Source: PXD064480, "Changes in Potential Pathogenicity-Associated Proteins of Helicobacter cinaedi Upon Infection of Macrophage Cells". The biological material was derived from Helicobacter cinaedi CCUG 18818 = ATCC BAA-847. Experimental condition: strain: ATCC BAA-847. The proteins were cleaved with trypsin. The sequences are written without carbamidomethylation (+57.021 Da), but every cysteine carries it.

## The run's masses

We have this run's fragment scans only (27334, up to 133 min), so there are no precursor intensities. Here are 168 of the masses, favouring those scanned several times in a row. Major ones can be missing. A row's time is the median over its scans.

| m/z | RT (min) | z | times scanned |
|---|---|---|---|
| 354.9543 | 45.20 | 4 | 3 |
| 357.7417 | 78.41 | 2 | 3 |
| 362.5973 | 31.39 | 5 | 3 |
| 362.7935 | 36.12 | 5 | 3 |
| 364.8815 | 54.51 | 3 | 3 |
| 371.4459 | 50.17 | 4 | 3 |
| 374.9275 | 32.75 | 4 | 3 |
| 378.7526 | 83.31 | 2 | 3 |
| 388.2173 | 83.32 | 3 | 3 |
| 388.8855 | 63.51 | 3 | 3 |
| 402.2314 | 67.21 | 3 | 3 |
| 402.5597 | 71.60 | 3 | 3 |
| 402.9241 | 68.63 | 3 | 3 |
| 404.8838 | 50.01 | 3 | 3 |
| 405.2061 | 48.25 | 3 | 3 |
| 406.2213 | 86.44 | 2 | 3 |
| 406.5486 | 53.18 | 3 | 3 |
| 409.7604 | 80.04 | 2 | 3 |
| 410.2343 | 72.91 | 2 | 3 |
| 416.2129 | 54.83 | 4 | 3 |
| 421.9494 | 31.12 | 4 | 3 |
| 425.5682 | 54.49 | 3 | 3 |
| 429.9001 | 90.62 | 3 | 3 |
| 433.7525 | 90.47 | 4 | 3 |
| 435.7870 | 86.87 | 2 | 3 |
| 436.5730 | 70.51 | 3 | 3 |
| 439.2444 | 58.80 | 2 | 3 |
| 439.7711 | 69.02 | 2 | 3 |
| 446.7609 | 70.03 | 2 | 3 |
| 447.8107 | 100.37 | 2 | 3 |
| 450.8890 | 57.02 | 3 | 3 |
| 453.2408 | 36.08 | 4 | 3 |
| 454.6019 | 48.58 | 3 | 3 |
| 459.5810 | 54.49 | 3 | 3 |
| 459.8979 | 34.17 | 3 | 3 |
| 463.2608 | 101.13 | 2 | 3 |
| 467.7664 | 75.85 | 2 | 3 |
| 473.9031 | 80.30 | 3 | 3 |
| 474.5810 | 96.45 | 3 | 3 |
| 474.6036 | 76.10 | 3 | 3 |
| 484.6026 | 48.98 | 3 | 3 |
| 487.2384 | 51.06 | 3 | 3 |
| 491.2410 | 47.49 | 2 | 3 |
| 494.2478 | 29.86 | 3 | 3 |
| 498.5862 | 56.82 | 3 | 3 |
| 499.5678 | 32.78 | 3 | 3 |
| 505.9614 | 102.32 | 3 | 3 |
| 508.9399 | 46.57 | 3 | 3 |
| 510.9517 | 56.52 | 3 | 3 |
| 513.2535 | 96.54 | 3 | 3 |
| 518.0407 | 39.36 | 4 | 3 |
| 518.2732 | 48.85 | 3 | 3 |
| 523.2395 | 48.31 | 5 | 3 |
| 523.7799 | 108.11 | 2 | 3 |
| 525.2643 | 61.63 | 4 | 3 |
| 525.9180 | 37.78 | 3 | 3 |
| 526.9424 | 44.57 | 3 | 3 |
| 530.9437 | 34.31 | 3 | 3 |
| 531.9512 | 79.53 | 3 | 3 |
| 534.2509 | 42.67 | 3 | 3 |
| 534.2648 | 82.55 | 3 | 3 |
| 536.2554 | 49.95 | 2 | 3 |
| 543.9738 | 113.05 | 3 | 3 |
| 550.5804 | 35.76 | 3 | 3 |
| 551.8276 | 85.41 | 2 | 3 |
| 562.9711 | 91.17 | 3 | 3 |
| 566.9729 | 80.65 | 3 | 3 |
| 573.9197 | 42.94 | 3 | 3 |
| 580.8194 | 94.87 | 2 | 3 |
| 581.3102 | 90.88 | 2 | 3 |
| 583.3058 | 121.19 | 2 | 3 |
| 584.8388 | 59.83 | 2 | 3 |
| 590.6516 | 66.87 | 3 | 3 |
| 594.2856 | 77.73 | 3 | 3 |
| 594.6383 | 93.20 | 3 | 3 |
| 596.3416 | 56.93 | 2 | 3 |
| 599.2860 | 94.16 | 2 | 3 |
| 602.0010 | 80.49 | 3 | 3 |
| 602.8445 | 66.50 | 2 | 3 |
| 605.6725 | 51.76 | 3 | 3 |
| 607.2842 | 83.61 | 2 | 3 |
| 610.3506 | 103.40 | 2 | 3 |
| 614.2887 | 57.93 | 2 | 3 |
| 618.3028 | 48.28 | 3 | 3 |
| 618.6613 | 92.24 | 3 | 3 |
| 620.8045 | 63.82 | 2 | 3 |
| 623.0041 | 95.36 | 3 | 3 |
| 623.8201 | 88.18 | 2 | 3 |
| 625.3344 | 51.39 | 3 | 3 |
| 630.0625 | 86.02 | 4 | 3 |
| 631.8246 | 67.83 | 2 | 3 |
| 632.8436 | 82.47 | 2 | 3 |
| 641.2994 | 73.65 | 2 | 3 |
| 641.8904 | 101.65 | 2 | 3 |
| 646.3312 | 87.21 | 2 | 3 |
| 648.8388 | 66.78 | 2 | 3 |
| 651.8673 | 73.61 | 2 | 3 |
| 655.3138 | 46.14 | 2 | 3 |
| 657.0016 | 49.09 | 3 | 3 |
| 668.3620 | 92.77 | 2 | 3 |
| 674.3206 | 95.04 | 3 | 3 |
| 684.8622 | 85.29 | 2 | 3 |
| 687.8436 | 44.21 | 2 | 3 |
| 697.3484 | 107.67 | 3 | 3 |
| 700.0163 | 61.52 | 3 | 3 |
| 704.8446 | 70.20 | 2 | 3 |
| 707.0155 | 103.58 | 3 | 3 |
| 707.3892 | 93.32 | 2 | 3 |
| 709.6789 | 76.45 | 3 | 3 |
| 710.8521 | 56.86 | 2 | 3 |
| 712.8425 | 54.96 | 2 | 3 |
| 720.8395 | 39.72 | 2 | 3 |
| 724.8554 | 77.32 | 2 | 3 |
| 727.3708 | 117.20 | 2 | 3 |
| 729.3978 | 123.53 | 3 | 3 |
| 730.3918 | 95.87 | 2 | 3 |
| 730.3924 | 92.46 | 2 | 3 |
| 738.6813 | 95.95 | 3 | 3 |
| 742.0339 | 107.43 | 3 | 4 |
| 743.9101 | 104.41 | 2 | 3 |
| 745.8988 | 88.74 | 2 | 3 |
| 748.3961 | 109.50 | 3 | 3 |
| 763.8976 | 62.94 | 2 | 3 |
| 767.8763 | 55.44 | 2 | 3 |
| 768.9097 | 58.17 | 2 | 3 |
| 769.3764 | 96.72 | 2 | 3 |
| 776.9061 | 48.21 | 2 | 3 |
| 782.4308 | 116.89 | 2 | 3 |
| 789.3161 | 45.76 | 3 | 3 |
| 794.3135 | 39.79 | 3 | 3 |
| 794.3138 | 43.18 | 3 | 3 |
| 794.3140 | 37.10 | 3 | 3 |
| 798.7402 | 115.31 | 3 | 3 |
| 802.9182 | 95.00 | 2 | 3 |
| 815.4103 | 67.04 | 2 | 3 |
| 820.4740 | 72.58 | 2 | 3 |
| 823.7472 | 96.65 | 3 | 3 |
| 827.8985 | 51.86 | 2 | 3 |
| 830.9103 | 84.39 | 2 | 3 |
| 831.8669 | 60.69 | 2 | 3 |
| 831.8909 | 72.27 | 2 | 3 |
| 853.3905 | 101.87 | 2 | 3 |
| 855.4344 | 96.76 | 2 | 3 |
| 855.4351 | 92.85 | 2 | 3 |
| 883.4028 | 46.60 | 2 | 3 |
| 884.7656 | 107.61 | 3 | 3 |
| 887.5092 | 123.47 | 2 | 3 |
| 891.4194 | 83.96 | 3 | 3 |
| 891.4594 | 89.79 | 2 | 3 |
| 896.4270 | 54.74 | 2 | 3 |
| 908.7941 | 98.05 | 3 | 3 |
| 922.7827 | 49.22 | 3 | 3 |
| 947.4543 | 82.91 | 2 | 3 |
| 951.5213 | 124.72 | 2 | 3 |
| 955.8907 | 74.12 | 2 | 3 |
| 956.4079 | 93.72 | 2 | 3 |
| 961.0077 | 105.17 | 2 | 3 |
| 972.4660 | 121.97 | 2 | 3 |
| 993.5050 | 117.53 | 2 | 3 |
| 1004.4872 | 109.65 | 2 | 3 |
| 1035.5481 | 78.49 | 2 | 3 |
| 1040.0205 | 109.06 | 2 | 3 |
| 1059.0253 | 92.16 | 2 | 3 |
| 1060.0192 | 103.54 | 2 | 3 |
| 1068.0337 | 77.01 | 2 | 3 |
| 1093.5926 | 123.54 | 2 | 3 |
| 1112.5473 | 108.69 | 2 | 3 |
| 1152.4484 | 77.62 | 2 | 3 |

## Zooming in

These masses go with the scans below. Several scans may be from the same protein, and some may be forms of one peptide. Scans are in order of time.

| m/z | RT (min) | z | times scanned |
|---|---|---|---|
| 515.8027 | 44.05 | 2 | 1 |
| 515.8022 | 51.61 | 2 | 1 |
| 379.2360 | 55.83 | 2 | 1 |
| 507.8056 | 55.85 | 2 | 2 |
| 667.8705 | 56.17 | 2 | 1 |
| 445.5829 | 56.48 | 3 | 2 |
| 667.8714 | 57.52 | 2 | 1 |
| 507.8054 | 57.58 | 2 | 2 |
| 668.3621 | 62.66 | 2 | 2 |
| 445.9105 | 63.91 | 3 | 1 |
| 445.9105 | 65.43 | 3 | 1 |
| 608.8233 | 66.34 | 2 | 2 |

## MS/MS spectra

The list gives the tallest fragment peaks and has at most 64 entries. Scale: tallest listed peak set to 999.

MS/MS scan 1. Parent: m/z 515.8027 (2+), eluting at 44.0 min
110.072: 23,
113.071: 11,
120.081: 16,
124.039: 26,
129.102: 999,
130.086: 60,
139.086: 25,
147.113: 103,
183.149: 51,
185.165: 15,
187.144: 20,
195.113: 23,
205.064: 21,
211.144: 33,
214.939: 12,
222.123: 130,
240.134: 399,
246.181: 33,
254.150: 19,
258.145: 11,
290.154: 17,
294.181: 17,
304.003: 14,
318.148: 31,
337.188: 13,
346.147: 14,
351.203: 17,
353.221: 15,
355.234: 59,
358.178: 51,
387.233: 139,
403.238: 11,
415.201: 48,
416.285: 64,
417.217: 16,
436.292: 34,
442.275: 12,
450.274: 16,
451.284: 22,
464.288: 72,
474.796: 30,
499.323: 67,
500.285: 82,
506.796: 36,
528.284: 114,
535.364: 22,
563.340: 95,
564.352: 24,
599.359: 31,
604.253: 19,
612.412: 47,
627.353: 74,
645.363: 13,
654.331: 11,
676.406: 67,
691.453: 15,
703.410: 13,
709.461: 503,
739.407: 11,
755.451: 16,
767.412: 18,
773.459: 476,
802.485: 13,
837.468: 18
Ions assigned:
147.113 y1 +K
246.181 y2 +V
416.285 y4 +GL
676.406 y6 +LM(+15.99)
773.459 y7 +P
387.233 y7²⁺
451.284 y8²⁺ +K
258.145 b2 +EK
129.102 y1-H2O
130.086 y1-NH3
499.323 y5-CH4SO
612.412 y6-CH4SO
709.461 y7-CH4SO
355.234 y7-CH4SO²⁺
240.134 b2-H2O
337.188 b3-H2O
450.274 b4-H2O
654.331 b6-H2O
767.412 b7-H2O
506.796 precursor-H2O²⁺
318.148 int(LM(+15.99)G)
358.178 int(PLM(+15.99))
415.201 int(PLM(+15.99)G)
417.217 int(M(+15.99)GLV)
528.284 int(PLM(+15.99)GL)
627.353 int(PLM(+15.99)GLV)
Best candidate: EKPLM(+15.99)GLVK (prob. 0.99)
Source protein: Co-chaperonin GroES (groES, A0AAI8QI61)

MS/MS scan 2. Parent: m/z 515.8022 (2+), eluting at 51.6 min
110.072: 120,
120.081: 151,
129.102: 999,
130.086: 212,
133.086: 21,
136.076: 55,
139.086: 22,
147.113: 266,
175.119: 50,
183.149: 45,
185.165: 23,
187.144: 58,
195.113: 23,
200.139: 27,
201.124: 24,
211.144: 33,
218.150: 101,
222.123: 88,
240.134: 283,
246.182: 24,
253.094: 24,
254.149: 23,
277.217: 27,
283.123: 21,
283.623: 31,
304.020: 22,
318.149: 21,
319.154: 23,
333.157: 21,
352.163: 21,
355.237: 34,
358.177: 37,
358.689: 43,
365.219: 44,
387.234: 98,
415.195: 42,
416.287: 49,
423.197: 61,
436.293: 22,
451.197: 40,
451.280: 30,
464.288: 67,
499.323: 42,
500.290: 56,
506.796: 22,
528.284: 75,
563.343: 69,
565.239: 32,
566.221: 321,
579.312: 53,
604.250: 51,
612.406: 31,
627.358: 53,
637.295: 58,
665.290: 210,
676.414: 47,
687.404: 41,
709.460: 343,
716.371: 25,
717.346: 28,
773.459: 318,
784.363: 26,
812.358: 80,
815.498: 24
The same precursor as scan 1, but 8 min later. The peaks in common include scan 1's y1, y2, y4, y6, y7, y7²⁺ and y8²⁺.
Ions assigned:
147.113 y1 +K
246.182 y2 +V
416.287 y4 +GL
676.414 y6 +LM(+15.99)
773.459 y7 +P
387.234 y7²⁺
451.280 y8²⁺ +K
129.102 y1-H2O
130.086 y1-NH3
499.323 y5-CH4SO
612.406 y6-CH4SO
709.460 y7-CH4SO
355.237 y7-CH4SO²⁺
240.134 b2-H2O
506.796 precursor-H2O²⁺
318.149 int(LM(+15.99)G)
358.177 int(PLM(+15.99))
528.284 int(PLM(+15.99)GL)
627.358 int(PLM(+15.99)GLV)
Best candidate: EKPLM(+15.99)GLVK (prob. 0.99)
Source protein: Co-chaperonin GroES (groES, A0AAI8QI61)

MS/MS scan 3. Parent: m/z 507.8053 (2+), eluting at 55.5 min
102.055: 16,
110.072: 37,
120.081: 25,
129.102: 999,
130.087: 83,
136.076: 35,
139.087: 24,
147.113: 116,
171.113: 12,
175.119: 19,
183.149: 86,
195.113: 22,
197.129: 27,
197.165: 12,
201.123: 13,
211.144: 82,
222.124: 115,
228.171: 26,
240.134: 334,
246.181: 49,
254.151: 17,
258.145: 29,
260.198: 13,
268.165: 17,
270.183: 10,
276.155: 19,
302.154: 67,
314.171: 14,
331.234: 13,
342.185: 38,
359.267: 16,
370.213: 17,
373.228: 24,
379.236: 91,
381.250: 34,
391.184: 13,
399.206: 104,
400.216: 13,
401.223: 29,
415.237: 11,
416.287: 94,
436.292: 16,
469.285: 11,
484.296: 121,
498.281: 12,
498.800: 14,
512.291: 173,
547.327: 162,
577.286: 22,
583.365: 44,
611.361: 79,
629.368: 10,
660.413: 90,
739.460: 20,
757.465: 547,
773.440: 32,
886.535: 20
Relative to scan 2, the neutral mass is about 15.99 Da lighter. The peaks in common include that scan's y1, y2 and y4. Moved by the same mass, divided by the ion's charge: scan 2's y6 to 660.413, y7 to 757.465, y7²⁺ to 379.236.
Ions assigned:
147.113 y1 +K
246.181 y2 +V
359.267 y3 +L
416.287 y4 +G
547.327 y5 +M
660.413 y6 +L
757.465 y7 +P
379.236 y7²⁺
258.145 b2 +EK
129.102 y1-H2O
130.087 y1-NH3
228.171 y2-H2O
240.134 b2-H2O
102.055 a1
498.800 precursor-H2O²⁺
270.183 int(GLV)
302.154 int(LMG)
342.185 int(PLM)
399.206 int(PLMG)
401.223 int(MGLV)
415.237 int(LMGL)
512.291 int(PLMGL)
611.361 int(PLMGLV)
Best candidate: EKPLMGLVK (prob. 0.99)
Source protein: Co-chaperonin GroES (groES, A0AAI8QI61)

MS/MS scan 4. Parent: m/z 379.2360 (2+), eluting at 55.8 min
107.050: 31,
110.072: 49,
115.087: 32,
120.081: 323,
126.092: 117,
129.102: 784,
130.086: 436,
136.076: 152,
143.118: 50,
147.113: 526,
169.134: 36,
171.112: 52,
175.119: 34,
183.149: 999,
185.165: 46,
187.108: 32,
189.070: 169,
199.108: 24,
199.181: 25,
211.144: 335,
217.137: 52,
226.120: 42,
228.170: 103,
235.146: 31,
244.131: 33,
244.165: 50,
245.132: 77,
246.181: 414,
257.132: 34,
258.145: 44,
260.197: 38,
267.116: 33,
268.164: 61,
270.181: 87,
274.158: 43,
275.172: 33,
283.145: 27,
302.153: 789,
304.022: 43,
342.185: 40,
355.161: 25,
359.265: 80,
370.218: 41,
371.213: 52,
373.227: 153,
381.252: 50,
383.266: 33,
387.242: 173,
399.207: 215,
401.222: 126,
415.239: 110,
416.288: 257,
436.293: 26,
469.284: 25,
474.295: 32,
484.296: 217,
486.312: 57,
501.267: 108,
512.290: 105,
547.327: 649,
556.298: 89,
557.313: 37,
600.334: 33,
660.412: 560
Compared with scan 3, the neutral mass is about 257.14 Da lighter. Shared peaks include scan 3's y1, y2, y3, y4, y5 and y6.
Ions assigned:
147.113 y1 +K
246.181 y2 +V
359.265 y3 +L
416.288 y4 +G
547.327 y5 +M
660.412 y6 +L
211.144 b2 +PL
342.185 b3 +M
399.207 b4 +G
512.290 b5 +L
129.102 y1-H2O
130.086 y1-NH3
228.170 y2-H2O
183.149 a2
371.213 a4
484.296 a5
143.118 int(GL-CO)
171.112 int(GL)
189.070 int(MG)
217.137 int(LM-CO)
245.132 int(LM)
270.181 int(GLV)
302.153 int(LMG)
401.222 int(MGLV)
415.239 int(LMGL)
Best candidate: PLMGLVK (prob. 0.99)
Source protein: Co-chaperonin GroES (groES, A0AAI8QI61)

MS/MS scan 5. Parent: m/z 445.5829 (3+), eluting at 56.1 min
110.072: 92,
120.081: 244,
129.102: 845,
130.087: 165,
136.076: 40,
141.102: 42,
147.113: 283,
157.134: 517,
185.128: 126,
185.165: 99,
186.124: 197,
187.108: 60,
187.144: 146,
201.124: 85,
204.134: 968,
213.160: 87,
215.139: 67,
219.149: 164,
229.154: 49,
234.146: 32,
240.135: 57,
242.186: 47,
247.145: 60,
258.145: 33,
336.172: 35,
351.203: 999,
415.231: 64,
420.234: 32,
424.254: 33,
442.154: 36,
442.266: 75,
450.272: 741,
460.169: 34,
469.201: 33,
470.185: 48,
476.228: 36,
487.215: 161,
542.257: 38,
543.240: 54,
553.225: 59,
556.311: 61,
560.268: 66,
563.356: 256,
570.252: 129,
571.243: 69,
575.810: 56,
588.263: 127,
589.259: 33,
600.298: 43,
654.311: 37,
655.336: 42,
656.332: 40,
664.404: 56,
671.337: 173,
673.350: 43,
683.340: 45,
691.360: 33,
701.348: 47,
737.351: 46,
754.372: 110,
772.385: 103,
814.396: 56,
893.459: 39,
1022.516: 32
Ions assigned:
147.113 y1 +K
204.134 y2 +G
351.203 y3 +F
450.272 y4 +V
563.356 y5 +I
664.404 y6 +T
1022.516 y9 +END
575.810 y10²⁺ +K
185.128 b2 +AL
442.266 b4 +KE
556.311 b5 +N
671.337 b6 +D
336.172 b6²⁺
772.385 b7 +T
129.102 y1-H2O
130.087 y1-NH3
186.124 y2-H2O
187.108 y2-NH3
424.254 b4-H2O
654.311 b6-NH3
754.372 b7-H2O
157.134 a2
185.165 int(IV-CO)
187.144 int(TI-CO)
213.160 int(IV)
215.139 int(TI)
219.149 int(VF-CO)
240.135 int(KE-H2O)
242.186 int(LK)
247.145 int(VF)
258.145 int(KE)
460.169 int(ENDT)
487.215 int(KEND)
120.081 immonium F
Best candidate: ALKENDTIVFGK (prob. 0.99)
Source protein: Co-chaperonin GroES (groES, A0AAI8QI61)

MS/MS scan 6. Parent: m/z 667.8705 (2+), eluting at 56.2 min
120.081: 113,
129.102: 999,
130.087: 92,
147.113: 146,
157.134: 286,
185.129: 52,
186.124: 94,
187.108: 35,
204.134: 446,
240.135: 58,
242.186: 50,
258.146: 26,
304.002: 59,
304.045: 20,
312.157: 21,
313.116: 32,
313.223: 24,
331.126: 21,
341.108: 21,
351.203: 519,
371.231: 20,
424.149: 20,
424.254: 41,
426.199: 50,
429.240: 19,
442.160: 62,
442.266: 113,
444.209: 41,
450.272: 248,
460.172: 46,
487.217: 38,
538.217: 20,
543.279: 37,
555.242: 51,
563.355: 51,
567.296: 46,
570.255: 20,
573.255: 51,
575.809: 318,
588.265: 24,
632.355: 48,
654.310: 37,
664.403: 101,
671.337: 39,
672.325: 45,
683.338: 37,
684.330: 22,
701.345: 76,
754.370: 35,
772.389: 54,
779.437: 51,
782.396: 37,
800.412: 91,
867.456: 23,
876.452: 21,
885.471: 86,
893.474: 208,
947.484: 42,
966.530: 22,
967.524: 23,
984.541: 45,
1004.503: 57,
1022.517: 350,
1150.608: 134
The same neutral mass as scan 5, at another charge and at about the same time. Recurring here: that scan's y1, y2, y3, y4, y5, y6, y9 and y10²⁺.
Ions assigned:
147.113 y1 +K
204.134 y2 +G
351.203 y3 +F
450.272 y4 +V
563.355 y5 +I
664.403 y6 +T
779.437 y7 +D
893.474 y8 +N
1022.517 y9 +E
1150.608 y10 +K
575.809 y10²⁺
632.355 y11²⁺ +L
185.129 b2 +AL
313.223 b3 +K
442.266 b4 +E
671.337 b6 +ND
772.389 b7 +T
885.471 b8 +I
984.541 b9 +V
129.102 y1-H2O
130.087 y1-NH3
186.124 y2-H2O
187.108 y2-NH3
876.452 y8-NH3
1004.503 y9-H2O
567.296 y10-NH3²⁺
424.254 b4-H2O
654.310 b6-NH3
754.370 b7-H2O
867.456 b8-H2O
966.530 b9-H2O
157.134 a2
240.135 int(KE-H2O)
242.186 int(LK)
258.146 int(KE)
313.116 int(NDT-H2O)
331.126 int(NDT)
371.231 int(LKE)
444.209 int(NDTI)
487.217 int(KEND)
120.081 immonium F
Best candidate: ALKENDTIVFGK (prob. 0.99)
Source protein: Co-chaperonin GroES (groES, A0AAI8QI61)

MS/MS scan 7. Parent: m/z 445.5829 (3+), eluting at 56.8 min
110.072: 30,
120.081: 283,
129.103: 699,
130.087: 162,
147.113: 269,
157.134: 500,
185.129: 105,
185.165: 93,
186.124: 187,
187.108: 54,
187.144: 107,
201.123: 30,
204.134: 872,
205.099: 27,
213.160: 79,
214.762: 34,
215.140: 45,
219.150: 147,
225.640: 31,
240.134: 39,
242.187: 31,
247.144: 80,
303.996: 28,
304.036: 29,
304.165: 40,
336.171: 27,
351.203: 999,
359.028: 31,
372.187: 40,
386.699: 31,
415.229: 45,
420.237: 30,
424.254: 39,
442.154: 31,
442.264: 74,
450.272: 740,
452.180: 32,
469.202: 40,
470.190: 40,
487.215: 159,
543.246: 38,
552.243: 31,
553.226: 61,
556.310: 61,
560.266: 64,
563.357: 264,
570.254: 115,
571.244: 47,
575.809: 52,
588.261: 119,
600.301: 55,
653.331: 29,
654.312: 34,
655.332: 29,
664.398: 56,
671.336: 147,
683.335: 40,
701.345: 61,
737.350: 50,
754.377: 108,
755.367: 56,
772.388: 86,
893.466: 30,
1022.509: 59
The same precursor as scan 5. The peaks in common include scan 5's y1, y2, y3, y4, y5, y6, y9 and y10²⁺.
Ions assigned:
147.113 y1 +K
204.134 y2 +G
351.203 y3 +F
450.272 y4 +V
225.640 y4²⁺
563.357 y5 +I
664.398 y6 +T
893.466 y8 +ND
1022.509 y9 +E
575.809 y10²⁺ +K
185.129 b2 +AL
442.264 b4 +KE
556.310 b5 +N
671.336 b6 +D
336.171 b6²⁺
772.388 b7 +T
386.699 b7²⁺
129.103 y1-H2O
130.087 y1-NH3
186.124 y2-H2O
187.108 y2-NH3
424.254 b4-H2O
653.331 b6-H2O
654.312 b6-NH3
754.377 b7-H2O
157.134 a2
185.165 int(IV-CO)
187.144 int(TI-CO)
205.099 int(FG)
213.160 int(IV)
215.140 int(TI)
219.150 int(VF-CO)
242.187 int(LK)
247.144 int(VF)
304.165 int(VFG)
372.187 int(KEN)
487.215 int(KEND)
120.081 immonium F
Best candidate: ALKENDTIVFGK (prob. 0.99)
Source protein: Co-chaperonin GroES (groES, A0AAI8QI61)

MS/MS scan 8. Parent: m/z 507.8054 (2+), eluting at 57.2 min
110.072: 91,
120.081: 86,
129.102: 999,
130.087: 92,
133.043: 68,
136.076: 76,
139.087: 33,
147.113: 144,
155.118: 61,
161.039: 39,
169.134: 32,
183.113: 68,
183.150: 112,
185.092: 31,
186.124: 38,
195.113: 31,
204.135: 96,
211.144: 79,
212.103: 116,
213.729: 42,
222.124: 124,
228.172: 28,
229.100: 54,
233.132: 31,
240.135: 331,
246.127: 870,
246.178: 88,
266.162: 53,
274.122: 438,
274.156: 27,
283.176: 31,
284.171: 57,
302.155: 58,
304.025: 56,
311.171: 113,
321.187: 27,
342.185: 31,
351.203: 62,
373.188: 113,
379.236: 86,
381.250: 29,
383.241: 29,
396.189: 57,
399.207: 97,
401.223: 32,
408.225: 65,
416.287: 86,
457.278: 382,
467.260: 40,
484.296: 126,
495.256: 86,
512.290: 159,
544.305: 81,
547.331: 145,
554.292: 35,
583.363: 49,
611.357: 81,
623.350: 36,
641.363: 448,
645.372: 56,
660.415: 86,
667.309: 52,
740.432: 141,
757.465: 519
The same precursor as scan 3, but 2 min later. Shared peaks include that scan's y1, y4, y5, y6, y7 and y7²⁺.
Ions assigned:
147.113 y1 +K
416.287 y4 +GLV
547.331 y5 +M
660.415 y6 +L
757.465 y7 +P
379.236 y7²⁺
129.102 y1-H2O
130.087 y1-NH3
228.172 y2-H2O
740.432 y7-NH3
240.135 b2-H2O
302.155 int(LMG)
342.185 int(PLM)
399.207 int(PLMG)
401.223 int(MGLV)
512.290 int(PLMGL)
611.357 int(PLMGLV)
Best candidate: EKPLMGLVK (prob. 0.99)
Source protein: Co-chaperonin GroES (groES, A0AAI8QI61)

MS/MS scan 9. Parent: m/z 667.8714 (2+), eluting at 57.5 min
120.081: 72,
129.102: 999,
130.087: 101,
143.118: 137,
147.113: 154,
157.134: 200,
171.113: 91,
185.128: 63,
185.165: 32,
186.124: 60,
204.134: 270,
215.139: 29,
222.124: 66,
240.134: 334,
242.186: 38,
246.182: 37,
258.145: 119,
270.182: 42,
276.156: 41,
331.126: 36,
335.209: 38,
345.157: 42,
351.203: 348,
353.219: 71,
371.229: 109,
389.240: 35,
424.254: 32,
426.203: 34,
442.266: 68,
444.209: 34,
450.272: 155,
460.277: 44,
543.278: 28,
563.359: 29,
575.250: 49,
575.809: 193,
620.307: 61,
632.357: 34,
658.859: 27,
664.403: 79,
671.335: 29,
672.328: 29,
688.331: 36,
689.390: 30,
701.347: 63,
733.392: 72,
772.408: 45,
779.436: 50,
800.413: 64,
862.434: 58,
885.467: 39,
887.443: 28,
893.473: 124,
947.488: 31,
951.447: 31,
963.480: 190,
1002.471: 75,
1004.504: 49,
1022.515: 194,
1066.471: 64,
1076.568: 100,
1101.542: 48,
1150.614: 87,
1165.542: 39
Same neutral mass as scan 5, in a different charge state. Recurring here: scan 5's y1, y2, y3, y4, y5, y6, y9 and y10²⁺.
Ions assigned:
147.113 y1 +K
204.134 y2 +G
351.203 y3 +F
450.272 y4 +V
563.359 y5 +I
664.403 y6 +T
779.436 y7 +D
893.473 y8 +N
1022.515 y9 +E
1150.614 y10 +K
575.809 y10²⁺
632.357 y11²⁺ +L
185.128 b2 +AL
442.266 b4 +KE
671.335 b6 +ND
885.467 b8 +TI
129.102 y1-H2O
130.087 y1-NH3
186.124 y2-H2O
1004.504 y9-H2O
424.254 b4-H2O
157.134 a2
658.859 precursor-H2O²⁺
331.126 int(NDT)
444.209 int(NDTI)
120.081 immonium F
Best candidate: ALKENDTIVFGK (prob. 0.99)
Source protein: Co-chaperonin GroES (groES, A0AAI8QI61)
Likely interfering peptide: EKITELCAIEK, charge 2, m/z 667.36; its peaks: b2 258.145, y2 276.156, b3 371.229, y3 389.240, y4 460.277, y5 620.307, y6 733.392, y7 862.434, y8 963.480, y9 1076.568

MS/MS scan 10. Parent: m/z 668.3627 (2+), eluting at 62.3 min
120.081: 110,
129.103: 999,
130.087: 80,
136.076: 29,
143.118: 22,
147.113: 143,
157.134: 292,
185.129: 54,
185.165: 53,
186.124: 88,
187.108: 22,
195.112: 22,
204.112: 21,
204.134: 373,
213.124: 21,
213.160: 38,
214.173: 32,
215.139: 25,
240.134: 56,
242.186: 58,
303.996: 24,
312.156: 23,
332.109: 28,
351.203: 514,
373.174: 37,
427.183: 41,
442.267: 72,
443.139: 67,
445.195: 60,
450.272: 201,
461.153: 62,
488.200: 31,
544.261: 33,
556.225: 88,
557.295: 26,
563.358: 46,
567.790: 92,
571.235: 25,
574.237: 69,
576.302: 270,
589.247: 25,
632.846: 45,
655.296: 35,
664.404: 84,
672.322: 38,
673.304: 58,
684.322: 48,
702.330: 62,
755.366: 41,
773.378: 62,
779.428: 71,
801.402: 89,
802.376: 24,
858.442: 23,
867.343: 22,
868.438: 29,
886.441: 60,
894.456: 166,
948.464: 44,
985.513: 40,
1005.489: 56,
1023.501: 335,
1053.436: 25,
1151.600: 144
Compared with scan 9, this peptide measures about 0.98 Da heavier. Recurring here: scan 9's b4, y1, y2, y3, y4, y5, y6 and y7. Shifted by that mass, divided by the ion's charge: that scan's b6 to 672.322, y8 to 894.456, y9 to 1023.501, y10 to 1151.600, y10²⁺ to 576.302.
Ions assigned:
147.113 y1 +K
204.134 y2 +G
351.203 y3 +F
450.272 y4 +V
563.358 y5 +I
664.404 y6 +T
779.428 y7 +D
894.456 y8 +N(+0.98)
1023.501 y9 +E
1151.600 y10 +K
576.302 y10²⁺
632.846 y11²⁺ +L
185.129 b2 +AL
442.267 b4 +KE
557.295 b5 +N(+0.98)
672.322 b6 +D
985.513 b9 +TIV
129.103 y1-H2O
130.087 y1-NH3
186.124 y2-H2O
187.108 y2-NH3
1005.489 y9-H2O
567.790 y10-NH3²⁺
655.296 b6-NH3
868.438 b8-H2O
157.134 a2
185.165 int(IV-CO)
213.160 int(IV)
215.139 int(TI)
242.186 int(LK)
332.109 int(N(+0.98)DT)
373.174 int(KEN(+0.98))
445.195 int(N(+0.98)DTI)
461.153 int(EN(+0.98)DT)
488.200 int(KEN(+0.98)D)
120.081 immonium F
Best candidate: ALKEN(+0.98)DTIVFGK (prob. 0.99)
Source protein: Co-chaperonin GroES (groES, A0AAI8QI61)

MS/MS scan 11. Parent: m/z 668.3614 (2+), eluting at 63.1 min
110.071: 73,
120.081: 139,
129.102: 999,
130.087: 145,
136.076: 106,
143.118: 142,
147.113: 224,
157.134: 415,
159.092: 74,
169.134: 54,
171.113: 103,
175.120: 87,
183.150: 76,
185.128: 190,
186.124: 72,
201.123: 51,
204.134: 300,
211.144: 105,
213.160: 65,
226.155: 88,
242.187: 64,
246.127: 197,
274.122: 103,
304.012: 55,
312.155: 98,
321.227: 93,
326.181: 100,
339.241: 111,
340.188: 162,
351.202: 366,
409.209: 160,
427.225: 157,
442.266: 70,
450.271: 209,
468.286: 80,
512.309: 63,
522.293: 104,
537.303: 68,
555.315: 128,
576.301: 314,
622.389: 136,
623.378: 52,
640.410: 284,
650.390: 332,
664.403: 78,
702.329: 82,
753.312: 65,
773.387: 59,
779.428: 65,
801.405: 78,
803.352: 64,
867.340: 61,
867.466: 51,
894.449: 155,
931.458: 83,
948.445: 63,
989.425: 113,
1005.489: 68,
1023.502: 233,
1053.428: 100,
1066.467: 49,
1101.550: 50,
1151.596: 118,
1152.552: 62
Same precursor as scan 10. Shared peaks include scan 10's y3, y4, y6, y7, y8, y9, y10 and y10²⁺.
Ions assigned:
147.113 y1 +K
204.134 y2 +G
351.202 y3 +F
450.271 y4 +V
664.403 y6 +TI
779.428 y7 +D
894.449 y8 +N(+0.98)
1023.502 y9 +E
1151.596 y10 +K
576.301 y10²⁺
185.128 b2 +AL
442.266 b4 +KE
129.102 y1-H2O
130.087 y1-NH3
186.124 y2-H2O
1005.489 y9-H2O
157.134 a2
120.081 immonium F
Best candidate: ALKEN(+0.98)DTIVFGK (prob. 0.99)
Source protein: Co-chaperonin GroES (groES, A0AAI8QI61)

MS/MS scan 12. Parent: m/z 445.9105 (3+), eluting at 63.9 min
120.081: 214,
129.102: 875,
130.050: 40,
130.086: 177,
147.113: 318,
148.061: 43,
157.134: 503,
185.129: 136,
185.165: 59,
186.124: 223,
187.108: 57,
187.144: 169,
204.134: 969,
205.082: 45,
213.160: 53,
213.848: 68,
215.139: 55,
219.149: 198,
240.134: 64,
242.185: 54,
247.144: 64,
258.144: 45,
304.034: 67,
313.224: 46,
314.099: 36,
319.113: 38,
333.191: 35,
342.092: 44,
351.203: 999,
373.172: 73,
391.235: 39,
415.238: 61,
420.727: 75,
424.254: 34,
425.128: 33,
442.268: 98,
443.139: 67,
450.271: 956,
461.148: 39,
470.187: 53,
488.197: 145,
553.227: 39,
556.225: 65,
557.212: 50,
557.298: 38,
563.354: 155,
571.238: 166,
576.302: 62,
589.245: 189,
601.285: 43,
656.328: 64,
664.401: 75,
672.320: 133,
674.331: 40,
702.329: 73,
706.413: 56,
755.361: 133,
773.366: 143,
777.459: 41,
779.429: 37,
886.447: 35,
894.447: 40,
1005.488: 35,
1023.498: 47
Same neutral mass as scan 10, at another charge, but 2 min later. Recurring here: that scan's y2, y3, y4, y5, y6, y7, y9 and y10²⁺.
Ions assigned:
147.113 y1 +K
204.134 y2 +G
351.203 y3 +F
450.271 y4 +V
563.354 y5 +I
664.401 y6 +T
779.429 y7 +D
1023.498 y9 +EN(+0.98)
576.302 y10²⁺ +K
185.129 b2 +AL
313.224 b3 +K
442.268 b4 +E
557.298 b5 +N(+0.98)
672.320 b6 +D
773.366 b7 +T
886.447 b8 +I
129.102 y1-H2O
130.086 y1-NH3
186.124 y2-H2O
187.108 y2-NH3
333.191 y3-H2O
1005.488 y9-H2O
424.254 b4-H2O
755.361 b7-H2O
157.134 a2
185.165 int(IV-CO)
187.144 int(TI-CO)
213.160 int(IV)
215.139 int(TI)
219.149 int(VF-CO)
240.134 int(KE-H2O)
242.185 int(LK)
247.144 int(VF)
258.144 int(KE)
373.172 int(KEN(+0.98))
461.148 int(EN(+0.98)DT)
488.197 int(KEN(+0.98)D)
120.081 immonium F
Best candidate: ALKEN(+0.98)DTIVFGK (prob. 0.99)
Source protein: Co-chaperonin GroES (groES, A0AAI8QI61)

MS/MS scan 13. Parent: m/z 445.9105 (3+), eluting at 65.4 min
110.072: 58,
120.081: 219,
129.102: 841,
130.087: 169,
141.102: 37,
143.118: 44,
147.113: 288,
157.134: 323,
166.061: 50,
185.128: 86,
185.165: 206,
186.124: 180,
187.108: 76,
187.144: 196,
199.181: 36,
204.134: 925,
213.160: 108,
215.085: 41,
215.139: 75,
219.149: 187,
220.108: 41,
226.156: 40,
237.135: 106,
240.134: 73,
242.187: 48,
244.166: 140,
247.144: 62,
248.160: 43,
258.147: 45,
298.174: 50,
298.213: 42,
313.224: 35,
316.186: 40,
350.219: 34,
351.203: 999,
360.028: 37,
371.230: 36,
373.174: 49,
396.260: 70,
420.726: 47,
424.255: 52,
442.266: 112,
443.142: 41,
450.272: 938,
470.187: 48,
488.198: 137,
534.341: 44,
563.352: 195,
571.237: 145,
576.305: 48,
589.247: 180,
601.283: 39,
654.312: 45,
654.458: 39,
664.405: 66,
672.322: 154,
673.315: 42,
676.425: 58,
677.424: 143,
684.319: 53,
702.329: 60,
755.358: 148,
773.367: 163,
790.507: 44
The same precursor as scan 12, but 2 min later. Recurring here: scan 12's b7, y1, y2, y3, y4, y5, y6 and y10²⁺.
Ions assigned:
147.113 y1 +K
204.134 y2 +G
351.203 y3 +F
450.272 y4 +V
563.352 y5 +I
664.405 y6 +T
576.305 y10²⁺
185.128 b2 +AL
313.224 b3 +K
442.266 b4 +E
672.322 b6 +N(+0.98)D
773.367 b7 +T
129.102 y1-H2O
130.087 y1-NH3
186.124 y2-H2O
187.108 y2-NH3
424.255 b4-H2O
654.312 b6-H2O
755.358 b7-H2O
157.134 a2
185.165 int(IV-CO)
187.144 int(TI-CO)
213.160 int(IV)
215.139 int(TI)
219.149 int(VF-CO)
240.134 int(KE-H2O)
242.187 int(LK)
247.144 int(VF)
258.147 int(KE)
371.230 int(LKE)
373.174 int(KEN(+0.98))
488.198 int(KEN(+0.98)D)
120.081 immonium F
Best candidate: ALKEN(+0.98)DTIVFGK (prob. 0.95)
Source protein: Co-chaperonin GroES (groES, A0AAI8QI61)

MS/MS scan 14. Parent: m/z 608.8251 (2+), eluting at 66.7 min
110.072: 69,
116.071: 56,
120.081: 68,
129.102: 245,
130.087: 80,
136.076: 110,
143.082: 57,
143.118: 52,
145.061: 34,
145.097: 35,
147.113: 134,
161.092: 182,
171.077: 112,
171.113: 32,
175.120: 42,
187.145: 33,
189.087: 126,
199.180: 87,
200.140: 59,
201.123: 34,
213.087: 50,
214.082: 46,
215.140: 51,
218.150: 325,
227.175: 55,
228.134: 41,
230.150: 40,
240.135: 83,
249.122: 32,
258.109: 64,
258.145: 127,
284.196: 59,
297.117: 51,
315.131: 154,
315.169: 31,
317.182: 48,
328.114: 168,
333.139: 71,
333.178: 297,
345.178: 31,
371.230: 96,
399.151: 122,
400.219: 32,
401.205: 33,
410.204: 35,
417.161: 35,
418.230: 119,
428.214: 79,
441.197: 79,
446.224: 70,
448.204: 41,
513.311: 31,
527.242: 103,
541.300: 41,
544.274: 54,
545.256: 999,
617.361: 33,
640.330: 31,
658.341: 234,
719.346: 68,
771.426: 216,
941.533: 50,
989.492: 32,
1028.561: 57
Ions assigned:
147.113 y1 +K
218.150 y2 +A
333.178 y3 +N(+0.98)
448.204 y4 +D
545.256 y5 +P
658.341 y6 +I
771.426 y7 +I
941.533 y9 +GI
1028.561 y10 +S
189.087 b2 +TS
333.139 b4 +SG
446.224 b5 +I
129.102 y1-H2O
130.087 y1-NH3
200.140 y2-H2O
201.123 y2-NH3
315.169 y3-H2O
527.242 y5-H2O
640.330 y6-H2O
171.077 b2-H2O
258.109 b3-H2O
315.131 b4-H2O
428.214 b5-H2O
541.300 b6-H2O
161.092 a2
418.230 a5
143.118 int(GI-CO)
145.061 int(SG)
171.113 int(GI)
199.180 int(II-CO)
213.087 int(PD)
227.175 int(II)
240.135 int(SGI-H2O)
258.145 int(SGI)
284.196 int(GII)
328.114 int(PDN(+0.98))
345.178 int(SSGI)
371.230 int(SGII)
399.151 int(PDN(+0.98)A)
441.197 int(IPDN(+0.98))
Best candidate: TSSGIIIPDN(+0.98)AK (prob. 0.99)
Source protein: Co-chaperonin GroES (groES, A0AAI8QI61)

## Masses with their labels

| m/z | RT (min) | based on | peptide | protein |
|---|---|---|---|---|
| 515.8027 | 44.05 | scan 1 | EKPLM(+15.99)GLVK | groES |
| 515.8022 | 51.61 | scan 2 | EKPLM(+15.99)GLVK | groES |
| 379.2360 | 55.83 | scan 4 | PLMGLVK | groES |
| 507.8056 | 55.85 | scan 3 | EKPLMGLVK | groES |
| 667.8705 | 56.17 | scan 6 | ALKENDTIVFGK | groES |
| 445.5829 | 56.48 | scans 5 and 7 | ALKENDTIVFGK | groES |
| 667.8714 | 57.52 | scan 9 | ALKENDTIVFGK | groES |
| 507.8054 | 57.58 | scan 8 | EKPLMGLVK | groES |
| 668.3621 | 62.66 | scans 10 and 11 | ALKEN(+0.98)DTIVFGK | groES |
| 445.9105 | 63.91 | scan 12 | ALKEN(+0.98)DTIVFGK | groES |
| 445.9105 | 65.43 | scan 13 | ALKEN(+0.98)DTIVFGK | groES |
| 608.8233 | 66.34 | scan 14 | TSSGIIIPDN(+0.98)AK | groES |

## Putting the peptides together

- Scans 1, 2, 3, 4, 5, 6, 7, 8, 9, 10, 11, 12, 13 and 14: 4 peptides of Co-chaperonin GroES (groES, A0AAI8QI61). These scans cover residues 21-41 and 52-63 of its 90 residues.